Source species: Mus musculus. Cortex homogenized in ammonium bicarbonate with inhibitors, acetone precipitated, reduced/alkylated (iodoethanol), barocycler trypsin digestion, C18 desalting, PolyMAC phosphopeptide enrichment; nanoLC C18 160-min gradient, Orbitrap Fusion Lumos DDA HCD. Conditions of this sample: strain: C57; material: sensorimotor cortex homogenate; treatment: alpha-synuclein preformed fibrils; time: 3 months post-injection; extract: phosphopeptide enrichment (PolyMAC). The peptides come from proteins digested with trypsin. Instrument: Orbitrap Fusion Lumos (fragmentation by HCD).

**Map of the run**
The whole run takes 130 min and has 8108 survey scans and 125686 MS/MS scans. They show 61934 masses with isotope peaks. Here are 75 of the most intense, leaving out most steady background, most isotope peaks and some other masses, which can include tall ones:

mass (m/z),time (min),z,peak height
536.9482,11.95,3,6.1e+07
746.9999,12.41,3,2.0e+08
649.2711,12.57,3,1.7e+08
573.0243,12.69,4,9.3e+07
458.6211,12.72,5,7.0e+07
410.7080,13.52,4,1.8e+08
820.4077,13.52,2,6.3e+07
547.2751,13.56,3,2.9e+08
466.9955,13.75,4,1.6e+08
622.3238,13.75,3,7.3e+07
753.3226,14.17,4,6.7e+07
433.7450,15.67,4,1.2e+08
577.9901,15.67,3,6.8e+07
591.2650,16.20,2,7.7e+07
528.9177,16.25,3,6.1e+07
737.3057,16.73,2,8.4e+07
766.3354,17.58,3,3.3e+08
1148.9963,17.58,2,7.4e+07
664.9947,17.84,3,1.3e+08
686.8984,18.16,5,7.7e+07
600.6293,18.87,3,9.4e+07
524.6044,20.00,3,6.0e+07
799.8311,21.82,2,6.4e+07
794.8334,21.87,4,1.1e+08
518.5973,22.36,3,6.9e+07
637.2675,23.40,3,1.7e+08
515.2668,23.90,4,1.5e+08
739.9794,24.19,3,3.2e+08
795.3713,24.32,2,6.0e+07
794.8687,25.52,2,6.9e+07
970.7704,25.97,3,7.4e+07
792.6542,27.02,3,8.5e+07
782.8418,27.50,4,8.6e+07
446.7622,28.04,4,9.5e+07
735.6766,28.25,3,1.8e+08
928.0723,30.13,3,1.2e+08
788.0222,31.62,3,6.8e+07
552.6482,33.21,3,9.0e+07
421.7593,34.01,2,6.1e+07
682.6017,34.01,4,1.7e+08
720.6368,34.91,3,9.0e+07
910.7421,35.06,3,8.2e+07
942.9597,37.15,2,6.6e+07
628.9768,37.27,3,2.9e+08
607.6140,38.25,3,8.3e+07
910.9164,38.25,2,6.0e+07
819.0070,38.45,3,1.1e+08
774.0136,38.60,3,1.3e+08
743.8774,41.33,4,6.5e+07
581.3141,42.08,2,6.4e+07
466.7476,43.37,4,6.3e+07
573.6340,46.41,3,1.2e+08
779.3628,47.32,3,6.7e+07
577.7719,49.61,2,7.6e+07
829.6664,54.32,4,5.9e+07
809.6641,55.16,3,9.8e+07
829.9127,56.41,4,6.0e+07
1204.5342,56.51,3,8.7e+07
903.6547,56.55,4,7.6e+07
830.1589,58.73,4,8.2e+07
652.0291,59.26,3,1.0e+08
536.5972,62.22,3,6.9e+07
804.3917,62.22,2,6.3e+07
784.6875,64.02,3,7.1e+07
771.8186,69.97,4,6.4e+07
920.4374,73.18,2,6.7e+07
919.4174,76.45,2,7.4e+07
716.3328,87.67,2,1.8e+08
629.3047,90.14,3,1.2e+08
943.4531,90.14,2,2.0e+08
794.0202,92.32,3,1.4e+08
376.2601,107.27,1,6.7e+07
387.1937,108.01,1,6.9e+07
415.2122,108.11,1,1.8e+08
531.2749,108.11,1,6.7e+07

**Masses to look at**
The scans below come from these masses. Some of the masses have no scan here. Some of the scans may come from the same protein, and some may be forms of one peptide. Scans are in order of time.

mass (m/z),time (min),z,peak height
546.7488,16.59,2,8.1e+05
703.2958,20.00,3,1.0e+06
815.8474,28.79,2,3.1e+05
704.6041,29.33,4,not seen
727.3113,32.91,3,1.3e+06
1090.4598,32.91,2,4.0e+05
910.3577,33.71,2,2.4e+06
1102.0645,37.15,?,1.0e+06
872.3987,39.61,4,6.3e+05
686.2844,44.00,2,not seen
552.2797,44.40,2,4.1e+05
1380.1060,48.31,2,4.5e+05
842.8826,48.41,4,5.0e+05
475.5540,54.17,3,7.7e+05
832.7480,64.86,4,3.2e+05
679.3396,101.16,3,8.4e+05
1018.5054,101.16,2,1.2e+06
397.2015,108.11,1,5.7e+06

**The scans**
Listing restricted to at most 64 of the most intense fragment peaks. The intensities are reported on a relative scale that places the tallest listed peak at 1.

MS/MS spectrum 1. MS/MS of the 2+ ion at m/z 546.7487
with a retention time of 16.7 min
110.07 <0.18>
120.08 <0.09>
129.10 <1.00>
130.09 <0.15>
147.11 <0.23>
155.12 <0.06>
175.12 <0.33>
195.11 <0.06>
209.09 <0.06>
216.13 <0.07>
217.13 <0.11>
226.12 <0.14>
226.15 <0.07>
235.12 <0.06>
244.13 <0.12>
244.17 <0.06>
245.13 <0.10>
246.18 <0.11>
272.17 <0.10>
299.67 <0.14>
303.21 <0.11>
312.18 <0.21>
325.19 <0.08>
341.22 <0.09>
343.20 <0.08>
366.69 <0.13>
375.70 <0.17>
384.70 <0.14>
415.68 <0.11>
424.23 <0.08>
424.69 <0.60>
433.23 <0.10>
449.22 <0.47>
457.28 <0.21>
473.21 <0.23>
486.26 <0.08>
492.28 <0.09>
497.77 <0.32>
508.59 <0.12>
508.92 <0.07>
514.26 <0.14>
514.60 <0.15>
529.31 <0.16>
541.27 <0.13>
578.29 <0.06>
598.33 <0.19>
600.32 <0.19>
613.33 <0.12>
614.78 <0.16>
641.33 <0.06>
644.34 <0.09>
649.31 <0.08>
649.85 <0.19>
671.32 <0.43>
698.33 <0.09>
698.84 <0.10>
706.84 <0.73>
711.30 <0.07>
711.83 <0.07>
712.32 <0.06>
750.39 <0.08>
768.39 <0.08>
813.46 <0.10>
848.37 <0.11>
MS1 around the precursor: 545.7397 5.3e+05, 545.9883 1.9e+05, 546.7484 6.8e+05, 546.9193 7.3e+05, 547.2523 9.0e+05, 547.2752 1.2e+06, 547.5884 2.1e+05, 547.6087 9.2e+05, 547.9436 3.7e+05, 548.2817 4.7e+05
Possible identities:
  FPHSS[Phospho]PNVK (moderate, 65%)
  FPHS[Phospho]SPNVK (very low, 25%)
The fragments leave the site open.
Ion assignments (best match):
- Imm-H, 110.07
- Imm-F, 120.08
- y1-H2O, 129.10
- y1-NH3, 130.09
- y1, 147.11
- a2, 217.13
- b2, 245.13
- y2, 246.18
- y3-NH3, 343.20
- y7-H3PO4^2, 375.70
- y7-H2O^2, 415.68
- y8-H3PO4^2, 424.23
- y7^2, 424.69
- y4, 457.28
- y8^2, 473.21
- y6-H3PO4, 613.33
- y6, 711.30
- y7-H3PO4, 750.39
- y7, 848.37

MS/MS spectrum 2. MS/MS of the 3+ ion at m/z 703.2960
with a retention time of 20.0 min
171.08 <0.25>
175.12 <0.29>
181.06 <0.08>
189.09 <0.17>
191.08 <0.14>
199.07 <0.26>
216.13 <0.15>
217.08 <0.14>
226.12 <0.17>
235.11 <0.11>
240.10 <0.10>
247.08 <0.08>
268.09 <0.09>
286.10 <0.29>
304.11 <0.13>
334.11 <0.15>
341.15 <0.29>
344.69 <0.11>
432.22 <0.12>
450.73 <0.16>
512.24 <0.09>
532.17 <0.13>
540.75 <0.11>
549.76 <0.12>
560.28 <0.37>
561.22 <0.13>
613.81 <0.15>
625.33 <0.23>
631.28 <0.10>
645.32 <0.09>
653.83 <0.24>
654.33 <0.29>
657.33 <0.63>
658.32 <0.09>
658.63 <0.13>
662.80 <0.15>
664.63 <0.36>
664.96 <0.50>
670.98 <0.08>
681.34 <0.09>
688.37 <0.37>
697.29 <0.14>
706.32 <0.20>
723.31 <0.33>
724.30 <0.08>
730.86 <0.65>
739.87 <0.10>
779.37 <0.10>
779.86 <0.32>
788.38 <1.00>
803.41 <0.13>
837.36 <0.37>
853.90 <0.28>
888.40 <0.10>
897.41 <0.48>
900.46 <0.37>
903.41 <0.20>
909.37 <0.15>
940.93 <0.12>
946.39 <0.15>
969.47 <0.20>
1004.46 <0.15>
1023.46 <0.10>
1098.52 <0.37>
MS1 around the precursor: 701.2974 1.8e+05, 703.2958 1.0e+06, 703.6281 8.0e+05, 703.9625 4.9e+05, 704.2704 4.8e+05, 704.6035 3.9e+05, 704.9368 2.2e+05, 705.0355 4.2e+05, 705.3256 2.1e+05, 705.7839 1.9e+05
Possible identities:
  ESSMDFSKES[Phospho]PDKQQER (very high, 99%)
Ion assignments:
- y1, 175.12
- a2, 189.09
- b2-H2O, 199.07
- SK internal, 216.13
- b2, 217.08
- FS internal, 235.11
- MD internal, 247.08
- b3-H2O, 286.10
- b3, 304.11
- SMD internal, 334.11
- y5^2, 344.69
- y3, 432.22
- y7^2, 450.73
- b5-H2O, 532.17
- y9-H3PO4^2, 549.76
- y4, 560.28
- y10-H3PO4^2, 613.81
- y11-H3PO4^2, 657.33
- y10^2, 662.80
- y5, 688.37
- precursor-H2O^3, 697.29
- y11^2, 706.32
- y12-H3PO4^2, 730.86
- y13-H3PO4^2, 788.38
- y13^2, 837.36
- y14-H3PO4^2, 853.90
- y15-H3PO4^2, 897.41
- y7, 900.46
- y16-H3PO4^2, 940.93
- y15^2, 946.39
- y8-H3PO4, 969.47
- y9-H3PO4, 1098.52

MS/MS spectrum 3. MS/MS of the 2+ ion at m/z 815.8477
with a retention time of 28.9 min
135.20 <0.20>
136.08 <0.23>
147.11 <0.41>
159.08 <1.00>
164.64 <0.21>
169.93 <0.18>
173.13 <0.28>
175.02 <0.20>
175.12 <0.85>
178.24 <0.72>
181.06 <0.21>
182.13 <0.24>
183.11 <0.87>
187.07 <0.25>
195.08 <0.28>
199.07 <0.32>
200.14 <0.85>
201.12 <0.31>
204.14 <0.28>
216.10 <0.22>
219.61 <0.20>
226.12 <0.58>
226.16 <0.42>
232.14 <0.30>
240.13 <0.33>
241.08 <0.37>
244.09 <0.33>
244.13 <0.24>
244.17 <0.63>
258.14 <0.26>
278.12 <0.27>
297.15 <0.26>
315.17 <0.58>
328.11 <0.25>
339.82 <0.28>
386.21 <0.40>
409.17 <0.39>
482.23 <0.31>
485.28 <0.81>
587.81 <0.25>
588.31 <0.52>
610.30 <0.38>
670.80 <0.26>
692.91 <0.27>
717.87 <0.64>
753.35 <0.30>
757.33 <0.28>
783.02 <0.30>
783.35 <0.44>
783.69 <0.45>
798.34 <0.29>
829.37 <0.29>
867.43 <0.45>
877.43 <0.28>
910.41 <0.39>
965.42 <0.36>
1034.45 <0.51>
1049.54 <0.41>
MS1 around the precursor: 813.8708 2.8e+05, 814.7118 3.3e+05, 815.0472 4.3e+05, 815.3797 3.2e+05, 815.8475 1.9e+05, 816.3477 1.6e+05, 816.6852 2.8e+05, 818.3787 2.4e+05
Possible identities:
  VTNAIS[Phospho]PESS[Phospho]PGVGR (moderate, 80%)
  VTNAIS[Phospho]PES[Phospho]SPGVGR (very low, 20%)
The fragments leave the site open.
Ion assignments (best match):
- a2, 173.13
- y1, 175.12
- b2-H2O, 183.11
- b2, 201.12
- y2, 232.14
- b3-H2O, 297.15
- b3, 315.17
- b4, 386.21
- y5, 485.28
- y9-H3PO4, 867.43
- y9, 965.42
- y10-H3PO4, 1034.45

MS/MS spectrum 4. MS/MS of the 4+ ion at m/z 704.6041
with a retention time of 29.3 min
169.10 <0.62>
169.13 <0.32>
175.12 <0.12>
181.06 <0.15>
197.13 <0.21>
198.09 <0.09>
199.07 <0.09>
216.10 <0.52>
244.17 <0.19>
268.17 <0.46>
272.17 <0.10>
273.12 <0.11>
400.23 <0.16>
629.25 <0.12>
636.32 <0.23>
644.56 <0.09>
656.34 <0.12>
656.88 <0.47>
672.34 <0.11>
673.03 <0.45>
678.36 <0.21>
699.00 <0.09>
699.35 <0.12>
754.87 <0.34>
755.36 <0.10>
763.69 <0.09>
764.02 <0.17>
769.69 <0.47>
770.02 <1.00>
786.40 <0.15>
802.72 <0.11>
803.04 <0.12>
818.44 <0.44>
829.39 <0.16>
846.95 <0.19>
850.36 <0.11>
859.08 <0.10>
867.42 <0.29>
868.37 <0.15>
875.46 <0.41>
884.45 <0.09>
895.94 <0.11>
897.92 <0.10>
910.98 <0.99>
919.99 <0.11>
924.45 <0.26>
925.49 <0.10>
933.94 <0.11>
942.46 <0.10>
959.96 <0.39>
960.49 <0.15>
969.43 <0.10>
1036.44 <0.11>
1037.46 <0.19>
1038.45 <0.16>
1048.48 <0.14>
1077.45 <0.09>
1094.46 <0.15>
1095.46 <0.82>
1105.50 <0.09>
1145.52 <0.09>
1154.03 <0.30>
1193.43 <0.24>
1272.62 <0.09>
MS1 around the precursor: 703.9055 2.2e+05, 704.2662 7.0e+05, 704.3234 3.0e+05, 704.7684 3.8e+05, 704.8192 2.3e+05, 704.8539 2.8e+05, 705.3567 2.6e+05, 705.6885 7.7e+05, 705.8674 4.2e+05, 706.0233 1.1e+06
Possible identities:
  KIPAVPN[Deamidated]GTAAHGEAEPHGGHSGPELQR (very low, 35%)
  none of these (moderate, 65%)
Ion assignments:
- y1, 175.12
- b4-NH3^2, 197.13
- y12^2, 636.32
- y21^3, 699.00
- y23^3, 769.69
- y23^3 isotope, 770.02
- y7, 786.40
- y24^3, 802.72
- y16^2, 829.39
- y17^2, 897.92
- y22^2, 1105.50
- y23-NH3^2, 1145.52
- y23^2, 1154.03

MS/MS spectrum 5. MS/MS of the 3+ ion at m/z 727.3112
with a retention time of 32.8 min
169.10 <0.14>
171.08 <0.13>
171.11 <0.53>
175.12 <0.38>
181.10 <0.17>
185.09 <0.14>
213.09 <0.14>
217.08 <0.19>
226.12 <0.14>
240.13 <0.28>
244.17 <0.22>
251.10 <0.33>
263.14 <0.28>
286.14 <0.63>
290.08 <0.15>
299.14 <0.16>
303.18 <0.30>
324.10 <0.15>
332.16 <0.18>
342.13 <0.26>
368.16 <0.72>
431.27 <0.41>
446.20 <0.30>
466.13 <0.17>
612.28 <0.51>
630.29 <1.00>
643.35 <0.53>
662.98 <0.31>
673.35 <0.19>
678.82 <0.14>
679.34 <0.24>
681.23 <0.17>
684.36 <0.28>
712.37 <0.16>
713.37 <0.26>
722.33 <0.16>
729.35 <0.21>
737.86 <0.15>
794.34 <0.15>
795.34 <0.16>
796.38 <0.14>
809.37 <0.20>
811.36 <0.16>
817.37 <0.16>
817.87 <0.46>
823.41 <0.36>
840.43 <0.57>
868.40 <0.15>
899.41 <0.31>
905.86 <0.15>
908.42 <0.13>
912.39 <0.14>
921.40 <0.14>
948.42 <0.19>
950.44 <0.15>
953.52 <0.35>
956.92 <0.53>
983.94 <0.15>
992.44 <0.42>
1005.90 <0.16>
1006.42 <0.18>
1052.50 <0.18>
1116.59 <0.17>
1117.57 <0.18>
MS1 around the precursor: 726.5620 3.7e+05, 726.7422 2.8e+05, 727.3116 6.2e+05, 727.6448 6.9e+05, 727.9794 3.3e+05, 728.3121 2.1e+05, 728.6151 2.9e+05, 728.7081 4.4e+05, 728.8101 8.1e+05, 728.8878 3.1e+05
Possible identities:
  VADYC[Carbamidomethyl]ENNYIQS[Phospho]PDKQR (very high, 99%)
Ion assignments:
- b2, 171.11
- y1, 175.12
- b3, 286.14
- y2, 303.18
- y3, 431.27
- y5, 643.35
- y6-H3PO4, 712.37
- y13-H3PO4^2, 817.37
- y7-H3PO4, 840.43
- y8-H3PO4, 953.52
- y9-H3PO4, 1116.59

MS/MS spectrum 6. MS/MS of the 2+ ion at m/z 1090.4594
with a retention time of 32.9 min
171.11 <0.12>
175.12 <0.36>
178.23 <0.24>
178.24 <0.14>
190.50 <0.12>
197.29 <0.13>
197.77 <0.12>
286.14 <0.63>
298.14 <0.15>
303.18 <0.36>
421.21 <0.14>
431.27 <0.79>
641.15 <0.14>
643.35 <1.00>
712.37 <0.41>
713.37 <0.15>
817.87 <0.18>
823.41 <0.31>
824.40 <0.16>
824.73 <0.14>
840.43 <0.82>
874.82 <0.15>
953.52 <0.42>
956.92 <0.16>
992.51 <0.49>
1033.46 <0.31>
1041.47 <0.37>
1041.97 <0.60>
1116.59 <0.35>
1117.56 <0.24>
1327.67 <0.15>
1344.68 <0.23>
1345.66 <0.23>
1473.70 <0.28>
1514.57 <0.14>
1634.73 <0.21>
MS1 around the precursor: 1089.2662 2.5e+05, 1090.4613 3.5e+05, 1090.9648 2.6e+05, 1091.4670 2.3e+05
Same neutral mass as scan 5, in a different charge state and at about the same time. Recurring here: scan 5's b2, b3, y1, y2, y3 and y5.
Possible identities:
  VADYC[Carbamidomethyl]ENNYIQS[Phospho]PDKQR (very high, 99%)
Ion assignments:
- b2, 171.11
- y1, 175.12
- b3, 286.14
- y2, 303.18
- y3, 431.27
- y5, 643.35
- y6-H3PO4, 712.37
- y7-H3PO4, 840.43
- y8-H3PO4, 953.52
- precursor-H3PO4^2, 1041.47
- precursor-H3PO4^2 isotope, 1041.97
- y9-H3PO4, 1116.59
- y11-H3PO4, 1344.68
- y12-H3PO4, 1473.70

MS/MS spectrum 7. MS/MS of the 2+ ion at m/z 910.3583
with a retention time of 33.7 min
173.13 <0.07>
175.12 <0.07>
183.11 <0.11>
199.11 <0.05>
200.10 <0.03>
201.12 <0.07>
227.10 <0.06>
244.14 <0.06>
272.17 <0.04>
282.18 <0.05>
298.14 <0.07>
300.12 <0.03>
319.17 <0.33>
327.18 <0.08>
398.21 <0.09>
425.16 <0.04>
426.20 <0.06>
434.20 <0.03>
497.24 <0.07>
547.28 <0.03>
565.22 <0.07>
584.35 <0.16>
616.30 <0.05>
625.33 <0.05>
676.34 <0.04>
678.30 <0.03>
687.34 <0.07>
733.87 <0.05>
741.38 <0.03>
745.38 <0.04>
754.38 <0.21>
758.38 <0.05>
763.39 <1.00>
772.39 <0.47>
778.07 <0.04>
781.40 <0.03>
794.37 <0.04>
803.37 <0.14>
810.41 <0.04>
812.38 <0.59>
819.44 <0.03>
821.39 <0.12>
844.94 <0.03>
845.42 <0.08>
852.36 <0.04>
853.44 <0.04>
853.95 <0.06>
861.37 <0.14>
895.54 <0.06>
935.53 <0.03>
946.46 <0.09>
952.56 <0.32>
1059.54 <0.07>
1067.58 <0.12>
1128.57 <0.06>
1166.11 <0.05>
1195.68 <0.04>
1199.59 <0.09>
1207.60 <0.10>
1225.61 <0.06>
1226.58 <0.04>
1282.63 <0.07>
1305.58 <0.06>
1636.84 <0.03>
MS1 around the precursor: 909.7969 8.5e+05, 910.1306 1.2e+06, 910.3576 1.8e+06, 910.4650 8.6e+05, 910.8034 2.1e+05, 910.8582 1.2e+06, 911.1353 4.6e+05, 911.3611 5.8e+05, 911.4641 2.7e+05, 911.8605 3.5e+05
Possible identities: unidentified

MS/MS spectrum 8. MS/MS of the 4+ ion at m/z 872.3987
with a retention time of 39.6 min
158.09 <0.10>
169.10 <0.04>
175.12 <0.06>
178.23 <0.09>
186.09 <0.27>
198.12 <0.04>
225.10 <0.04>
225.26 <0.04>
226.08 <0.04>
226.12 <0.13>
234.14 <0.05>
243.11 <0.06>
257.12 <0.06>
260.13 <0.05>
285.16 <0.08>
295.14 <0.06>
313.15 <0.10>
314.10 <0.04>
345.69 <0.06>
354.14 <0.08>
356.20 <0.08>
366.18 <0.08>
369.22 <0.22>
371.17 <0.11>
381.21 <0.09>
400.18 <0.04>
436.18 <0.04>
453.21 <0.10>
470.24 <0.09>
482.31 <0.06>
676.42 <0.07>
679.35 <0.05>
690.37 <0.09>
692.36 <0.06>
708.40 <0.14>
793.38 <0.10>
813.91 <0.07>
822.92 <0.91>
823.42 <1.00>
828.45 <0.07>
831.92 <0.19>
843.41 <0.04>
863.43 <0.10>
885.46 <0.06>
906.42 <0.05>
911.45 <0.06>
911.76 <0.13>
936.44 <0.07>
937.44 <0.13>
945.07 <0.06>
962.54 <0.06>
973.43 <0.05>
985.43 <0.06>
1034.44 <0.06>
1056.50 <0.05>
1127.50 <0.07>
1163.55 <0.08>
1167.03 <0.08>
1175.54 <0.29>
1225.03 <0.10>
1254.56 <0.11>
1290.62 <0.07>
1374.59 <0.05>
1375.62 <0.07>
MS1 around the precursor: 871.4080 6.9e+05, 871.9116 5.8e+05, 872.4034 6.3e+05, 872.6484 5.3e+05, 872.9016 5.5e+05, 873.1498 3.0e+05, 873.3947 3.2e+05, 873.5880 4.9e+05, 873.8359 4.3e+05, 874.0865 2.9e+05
Possible identities:
  NAGQVVSPQSAPAC[Carbamidomethyl]AENKNDVSRENS[Phospho]TVDFSK (very low, 35%)
  NAGQVVSPQSAPAC[Carbamidomethyl]AENKNDVS[Phospho]RENSTVDFSK (very low, 25%)
  NAGQVVSPQSAPAC[Carbamidomethyl]AENKNDVSRENST[Phospho]VDFSK (very low, 25%)
  none of these (very low, 15%)
The fragments leave the site open.
Ion assignments (best match):
- a2, 158.09
- b2, 186.09
- b3-H2O, 225.10
- b3-NH3, 226.08
- y2, 234.14
- b3, 243.11
- AGQ internal, 257.12
- GQV internal, 285.16
- SPQ-H2O internal, 295.14
- SPQ internal, 313.15
- b4-NH3, 354.14
- b4, 371.17
- y3, 381.21
- b5-NH3, 453.21
- b5, 470.24
- b9-H2O, 863.43
- y16-H3PO4^2, 911.45
- y26^3, 973.43
- y21-H3PO4^2, 1175.54
- y23-H3PO4^2, 1254.56

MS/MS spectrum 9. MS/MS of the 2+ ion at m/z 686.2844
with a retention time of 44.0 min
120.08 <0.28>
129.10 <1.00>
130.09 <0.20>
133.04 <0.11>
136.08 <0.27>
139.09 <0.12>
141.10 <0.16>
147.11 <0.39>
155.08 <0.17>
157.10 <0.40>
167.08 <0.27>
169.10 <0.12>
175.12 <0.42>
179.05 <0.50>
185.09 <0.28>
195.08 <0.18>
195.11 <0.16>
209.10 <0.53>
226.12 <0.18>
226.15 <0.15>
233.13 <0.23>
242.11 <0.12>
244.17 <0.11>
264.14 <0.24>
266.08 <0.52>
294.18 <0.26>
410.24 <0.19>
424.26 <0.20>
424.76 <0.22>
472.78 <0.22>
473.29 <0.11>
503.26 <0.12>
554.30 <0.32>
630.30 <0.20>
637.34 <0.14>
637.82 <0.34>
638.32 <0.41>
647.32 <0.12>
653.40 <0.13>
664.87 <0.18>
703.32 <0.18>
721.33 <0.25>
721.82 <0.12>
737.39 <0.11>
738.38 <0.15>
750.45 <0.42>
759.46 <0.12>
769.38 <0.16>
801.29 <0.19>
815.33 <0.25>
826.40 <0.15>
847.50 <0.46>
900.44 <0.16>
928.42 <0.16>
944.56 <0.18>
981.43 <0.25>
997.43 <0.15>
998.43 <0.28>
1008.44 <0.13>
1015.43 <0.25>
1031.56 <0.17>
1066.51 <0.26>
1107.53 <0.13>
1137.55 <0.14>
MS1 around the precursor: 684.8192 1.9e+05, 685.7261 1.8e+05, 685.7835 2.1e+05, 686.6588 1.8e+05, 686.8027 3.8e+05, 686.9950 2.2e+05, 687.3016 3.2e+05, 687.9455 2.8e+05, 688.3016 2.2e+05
Possible identities: no confident match

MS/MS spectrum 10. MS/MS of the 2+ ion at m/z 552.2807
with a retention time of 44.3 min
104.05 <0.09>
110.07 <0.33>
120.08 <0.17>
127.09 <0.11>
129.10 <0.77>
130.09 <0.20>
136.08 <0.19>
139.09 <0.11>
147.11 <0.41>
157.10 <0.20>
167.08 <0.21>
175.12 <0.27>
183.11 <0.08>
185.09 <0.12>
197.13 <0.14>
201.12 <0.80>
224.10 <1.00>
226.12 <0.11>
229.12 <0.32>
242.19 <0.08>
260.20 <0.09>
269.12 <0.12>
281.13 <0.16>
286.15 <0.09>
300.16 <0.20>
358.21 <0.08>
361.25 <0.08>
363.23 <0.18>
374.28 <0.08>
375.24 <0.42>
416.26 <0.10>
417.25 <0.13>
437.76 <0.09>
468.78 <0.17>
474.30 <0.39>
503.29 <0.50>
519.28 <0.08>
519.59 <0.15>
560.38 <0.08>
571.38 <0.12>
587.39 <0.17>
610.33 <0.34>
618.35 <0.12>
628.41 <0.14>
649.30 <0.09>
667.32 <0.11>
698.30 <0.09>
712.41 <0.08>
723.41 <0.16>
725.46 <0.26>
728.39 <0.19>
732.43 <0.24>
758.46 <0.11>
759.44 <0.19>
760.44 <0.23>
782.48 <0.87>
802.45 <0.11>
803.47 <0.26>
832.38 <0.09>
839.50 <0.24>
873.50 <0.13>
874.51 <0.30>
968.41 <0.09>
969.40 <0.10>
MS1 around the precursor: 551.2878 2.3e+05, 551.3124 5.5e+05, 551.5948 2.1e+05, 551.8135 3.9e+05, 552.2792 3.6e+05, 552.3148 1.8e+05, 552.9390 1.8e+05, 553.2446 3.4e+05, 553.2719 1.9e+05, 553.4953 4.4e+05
Possible identities:
  S[Phospho]PGGPGPLTLK (very high, 99%)
Ion assignments:
- y1-H2O, 129.10
- y1-NH3, 130.09
- y1, 147.11
- b2-H3PO4, 167.08
- b3-H3PO4, 224.10
- y2-H2O, 242.19
- y2, 260.20
- GGPG internal, 269.12
- b4-H3PO4, 281.13
- y3, 361.25
- y7^2, 363.23
- y10^2, 468.78
- precursor-H3PO4^2, 503.29
- y5, 571.38
- y6, 628.41
- y7, 725.46
- y8, 782.48
- y9, 839.50

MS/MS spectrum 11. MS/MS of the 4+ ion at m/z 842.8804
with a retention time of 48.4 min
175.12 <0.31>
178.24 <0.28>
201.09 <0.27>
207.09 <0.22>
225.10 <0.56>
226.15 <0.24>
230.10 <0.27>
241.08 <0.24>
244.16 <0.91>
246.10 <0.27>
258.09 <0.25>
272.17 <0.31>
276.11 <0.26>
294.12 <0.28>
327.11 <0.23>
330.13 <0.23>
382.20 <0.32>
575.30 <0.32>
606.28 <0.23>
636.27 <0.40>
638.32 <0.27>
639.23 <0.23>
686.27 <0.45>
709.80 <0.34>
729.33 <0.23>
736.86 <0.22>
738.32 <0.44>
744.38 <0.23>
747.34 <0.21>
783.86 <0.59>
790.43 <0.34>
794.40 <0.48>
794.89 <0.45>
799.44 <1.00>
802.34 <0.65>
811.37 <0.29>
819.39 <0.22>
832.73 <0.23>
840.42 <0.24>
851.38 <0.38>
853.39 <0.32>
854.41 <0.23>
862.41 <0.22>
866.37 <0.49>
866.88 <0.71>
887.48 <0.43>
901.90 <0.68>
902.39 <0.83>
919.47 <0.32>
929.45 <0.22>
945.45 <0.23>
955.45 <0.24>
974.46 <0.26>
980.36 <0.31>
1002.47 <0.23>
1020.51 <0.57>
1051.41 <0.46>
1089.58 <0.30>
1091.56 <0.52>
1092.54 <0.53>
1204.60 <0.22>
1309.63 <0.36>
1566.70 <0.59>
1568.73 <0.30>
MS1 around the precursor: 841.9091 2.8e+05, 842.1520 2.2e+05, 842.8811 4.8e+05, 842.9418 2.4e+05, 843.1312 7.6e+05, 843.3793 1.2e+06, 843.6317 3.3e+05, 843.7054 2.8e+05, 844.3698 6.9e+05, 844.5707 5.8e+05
Possible identities:
  HSS[Phospho]PITDREPAFGQQAPC[Carbamidomethyl]SMATESKGELEK (moderate, 80%)
  HSSPIT[Phospho]DREPAFGQQAPC[Carbamidomethyl]SMATESKGELEK (very low, 5%)
  none of these (very low, 15%)
The fragments leave the site open.
Ion assignments (best match):
- b2-H2O, 207.09
- b2, 225.10
- b3-H3PO4, 294.12
- y5, 575.30
- b11^2, 636.27
- b12^2, 709.80
- b13^2, 738.32
- y14^2, 783.86
- y7, 790.43
- b14^2, 802.34
- b15^2, 866.37
- b15^2 isotope, 866.88
- b16^2, 901.90
- y8, 919.47
- y9, 1020.51
- y10, 1091.56
- y11-H2O, 1204.60
- y12, 1309.63
- y14, 1566.70

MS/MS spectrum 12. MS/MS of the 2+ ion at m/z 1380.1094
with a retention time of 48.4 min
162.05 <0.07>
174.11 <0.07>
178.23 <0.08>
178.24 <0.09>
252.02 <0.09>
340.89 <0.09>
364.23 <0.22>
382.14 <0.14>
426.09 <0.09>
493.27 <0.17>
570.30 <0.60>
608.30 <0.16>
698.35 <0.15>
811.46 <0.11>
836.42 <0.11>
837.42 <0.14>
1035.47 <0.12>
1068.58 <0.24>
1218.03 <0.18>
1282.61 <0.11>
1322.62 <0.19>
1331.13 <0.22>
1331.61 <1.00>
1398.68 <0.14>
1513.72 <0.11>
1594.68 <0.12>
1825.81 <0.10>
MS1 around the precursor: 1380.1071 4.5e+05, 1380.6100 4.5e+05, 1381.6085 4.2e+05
Possible identities:
  LLHEDLDES[Phospho]DDDVDEKLQPSPNR (high, 90%)
Ion assignments:
- b3, 364.23
- HED internal, 382.14
- b4, 493.27
- y5, 570.30
- b5, 608.30
- y6, 698.35
- b7, 836.42
- y9, 1068.58
- y21-H3PO4^2, 1218.03
- precursor-H3PO4^2, 1331.13
- y16-H3PO4, 1825.81

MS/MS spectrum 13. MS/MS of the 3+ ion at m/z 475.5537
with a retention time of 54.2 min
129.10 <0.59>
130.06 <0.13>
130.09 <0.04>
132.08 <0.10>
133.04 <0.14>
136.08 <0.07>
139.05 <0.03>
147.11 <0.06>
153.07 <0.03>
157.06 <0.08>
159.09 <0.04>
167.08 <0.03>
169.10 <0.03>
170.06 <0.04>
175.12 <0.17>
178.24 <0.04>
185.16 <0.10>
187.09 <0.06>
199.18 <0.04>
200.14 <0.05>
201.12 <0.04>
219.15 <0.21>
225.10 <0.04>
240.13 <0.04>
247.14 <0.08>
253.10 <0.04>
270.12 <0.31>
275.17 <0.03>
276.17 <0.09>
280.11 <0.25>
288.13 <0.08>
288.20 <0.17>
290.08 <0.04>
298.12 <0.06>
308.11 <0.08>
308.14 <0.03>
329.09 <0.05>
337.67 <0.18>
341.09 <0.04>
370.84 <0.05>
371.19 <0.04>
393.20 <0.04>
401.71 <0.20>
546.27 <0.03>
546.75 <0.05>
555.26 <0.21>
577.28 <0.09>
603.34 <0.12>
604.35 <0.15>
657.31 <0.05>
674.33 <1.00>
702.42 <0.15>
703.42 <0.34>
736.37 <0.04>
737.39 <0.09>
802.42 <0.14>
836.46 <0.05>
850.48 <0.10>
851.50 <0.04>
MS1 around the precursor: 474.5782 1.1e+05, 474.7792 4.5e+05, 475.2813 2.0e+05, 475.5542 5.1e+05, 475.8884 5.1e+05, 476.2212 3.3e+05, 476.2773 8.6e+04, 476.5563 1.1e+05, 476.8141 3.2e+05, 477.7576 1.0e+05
Possible identities:
  EWC[Carbamidomethyl]FKPC[Carbamidomethyl]EIR (very high, 99%)
Ion assignments:
- Imm-C(cam), 133.04
- Imm-W, 159.09
- y1, 175.12
- a2, 288.13
- y2, 288.20
- b2-H2O, 298.12
- y5^2, 337.67
- y6-NH3^2, 393.20
- y6^2, 401.71
- y8-NH3^2, 546.75
- y8^2, 555.26
- y4, 577.28
- y5-NH3, 657.31
- y5, 674.33
- y6, 802.42

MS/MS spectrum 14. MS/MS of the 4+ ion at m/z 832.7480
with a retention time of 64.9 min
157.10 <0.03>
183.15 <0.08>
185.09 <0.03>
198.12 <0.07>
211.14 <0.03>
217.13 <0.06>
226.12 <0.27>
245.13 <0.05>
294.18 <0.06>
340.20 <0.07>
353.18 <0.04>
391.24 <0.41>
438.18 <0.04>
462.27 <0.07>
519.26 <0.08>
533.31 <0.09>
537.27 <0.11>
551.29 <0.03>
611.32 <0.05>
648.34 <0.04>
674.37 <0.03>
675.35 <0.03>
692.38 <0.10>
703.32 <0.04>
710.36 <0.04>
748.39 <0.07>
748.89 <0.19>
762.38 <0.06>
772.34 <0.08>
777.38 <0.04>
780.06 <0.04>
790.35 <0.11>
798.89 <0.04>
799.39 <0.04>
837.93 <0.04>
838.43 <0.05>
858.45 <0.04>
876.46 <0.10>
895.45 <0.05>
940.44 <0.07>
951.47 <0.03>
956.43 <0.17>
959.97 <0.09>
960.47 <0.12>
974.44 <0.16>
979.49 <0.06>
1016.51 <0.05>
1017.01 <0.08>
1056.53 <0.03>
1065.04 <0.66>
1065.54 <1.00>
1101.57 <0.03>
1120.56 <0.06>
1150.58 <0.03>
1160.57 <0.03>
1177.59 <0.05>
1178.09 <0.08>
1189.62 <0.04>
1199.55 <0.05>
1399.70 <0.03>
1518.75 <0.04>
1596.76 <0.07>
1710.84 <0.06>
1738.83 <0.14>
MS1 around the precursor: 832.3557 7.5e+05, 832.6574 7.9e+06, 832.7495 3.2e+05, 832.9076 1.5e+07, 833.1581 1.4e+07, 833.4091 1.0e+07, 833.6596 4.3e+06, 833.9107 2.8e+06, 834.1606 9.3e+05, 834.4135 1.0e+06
Possible identities: unidentified

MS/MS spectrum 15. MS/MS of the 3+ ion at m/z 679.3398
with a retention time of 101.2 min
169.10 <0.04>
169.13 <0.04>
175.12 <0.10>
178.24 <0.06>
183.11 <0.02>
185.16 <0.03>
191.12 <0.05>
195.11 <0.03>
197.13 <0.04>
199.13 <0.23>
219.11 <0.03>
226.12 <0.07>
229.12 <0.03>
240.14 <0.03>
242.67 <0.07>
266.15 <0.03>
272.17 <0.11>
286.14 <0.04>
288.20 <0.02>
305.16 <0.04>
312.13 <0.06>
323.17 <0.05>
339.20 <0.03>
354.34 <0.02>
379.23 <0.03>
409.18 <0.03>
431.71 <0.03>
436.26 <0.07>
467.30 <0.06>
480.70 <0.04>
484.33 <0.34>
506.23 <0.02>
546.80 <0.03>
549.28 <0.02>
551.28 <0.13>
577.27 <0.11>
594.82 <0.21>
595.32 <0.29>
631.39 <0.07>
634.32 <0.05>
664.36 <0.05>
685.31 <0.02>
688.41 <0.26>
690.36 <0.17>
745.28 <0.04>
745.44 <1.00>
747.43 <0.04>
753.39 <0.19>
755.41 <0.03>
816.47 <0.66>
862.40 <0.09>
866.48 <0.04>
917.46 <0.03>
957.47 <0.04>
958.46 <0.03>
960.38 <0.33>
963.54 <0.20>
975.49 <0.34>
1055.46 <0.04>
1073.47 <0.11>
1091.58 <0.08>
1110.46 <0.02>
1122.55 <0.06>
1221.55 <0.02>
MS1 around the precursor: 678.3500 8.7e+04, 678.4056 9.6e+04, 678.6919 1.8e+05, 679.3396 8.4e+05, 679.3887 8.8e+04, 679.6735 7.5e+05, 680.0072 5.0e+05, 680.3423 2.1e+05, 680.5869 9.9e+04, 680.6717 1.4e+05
Possible identities:
  GGNT[Phospho]PPALGDLFAGGFPVLR (very high, 99%)
Ion assignments:
- PA internal, 169.10
- PV-CO internal, 169.13
- y1, 175.12
- FA-CO internal, 191.12
- PP internal, 195.11
- PV internal, 197.13
- FA internal, 219.11
- DL internal, 229.12
- y4^2, 242.67
- PPA internal, 266.15
- LGD internal, 286.14
- y2, 288.20
- b4-H3PO4, 312.13
- PALG internal, 339.20
- PPAL internal, 379.23
- b5-H3PO4, 409.18
- PPALG internal, 436.26
- y4-NH3, 467.30
- y4, 484.33
- b6-H3PO4, 506.23
- PPALGD internal, 551.28
- b7-H3PO4, 577.27
- y5, 631.39
- y6, 688.41
- b8-H3PO4, 690.36
- y7, 745.44
- y8, 816.47
- b10-H3PO4, 862.40
- b10, 960.38
- y9, 963.54
- b11-H3PO4, 975.49
- b11-H2O, 1055.46
- b11, 1073.47
- b12-H3PO4, 1122.55

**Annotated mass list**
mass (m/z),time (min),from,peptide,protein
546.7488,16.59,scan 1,FPHSS[Phospho]PNVK (site uncertain),Dgkb
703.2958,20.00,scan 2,ESSMDFSKES[Phospho]PDKQQER,Myo9a
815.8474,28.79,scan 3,VTNAIS[Phospho]PESS[Phospho]PGVGR (site uncertain),Pcm1
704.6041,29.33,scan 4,KIPAVPN[Deamidated]GTAAHGEAEPHGGHSGPELQR (only a guess),"Slc4a10, if the peptide is right"
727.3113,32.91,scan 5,VADYC[Carbamidomethyl]ENNYIQS[Phospho]PDKQR,Abi2
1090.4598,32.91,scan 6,VADYC[Carbamidomethyl]ENNYIQS[Phospho]PDKQR,Abi2
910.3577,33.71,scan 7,not assigned,-
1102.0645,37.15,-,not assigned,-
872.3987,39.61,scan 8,NAGQVVSPQSAPAC[Carbamidomethyl]AENKNDVSRENS[Phospho]TVDFSK (site uncertain),Slc4a10
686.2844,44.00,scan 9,not assigned,-
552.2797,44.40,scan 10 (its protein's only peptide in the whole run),S[Phospho]PGGPGPLTLK,Zyx (rests on one peptide)
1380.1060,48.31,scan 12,LLHEDLDES[Phospho]DDDVDEKLQPSPNR,Asap2
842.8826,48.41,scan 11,HSS[Phospho]PITDREPAFGQQAPC[Carbamidomethyl]SMATESKGELEK (site uncertain),Drp2
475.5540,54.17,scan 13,EWC[Carbamidomethyl]FKPC[Carbamidomethyl]EIR,Gda
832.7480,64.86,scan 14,not assigned,-
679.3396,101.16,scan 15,GGNT[Phospho]PPALGDLFAGGFPVLR,Wipf3
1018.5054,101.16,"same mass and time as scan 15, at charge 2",GGNT[Phospho]PPALGDLFAGGFPVLR,Wipf3
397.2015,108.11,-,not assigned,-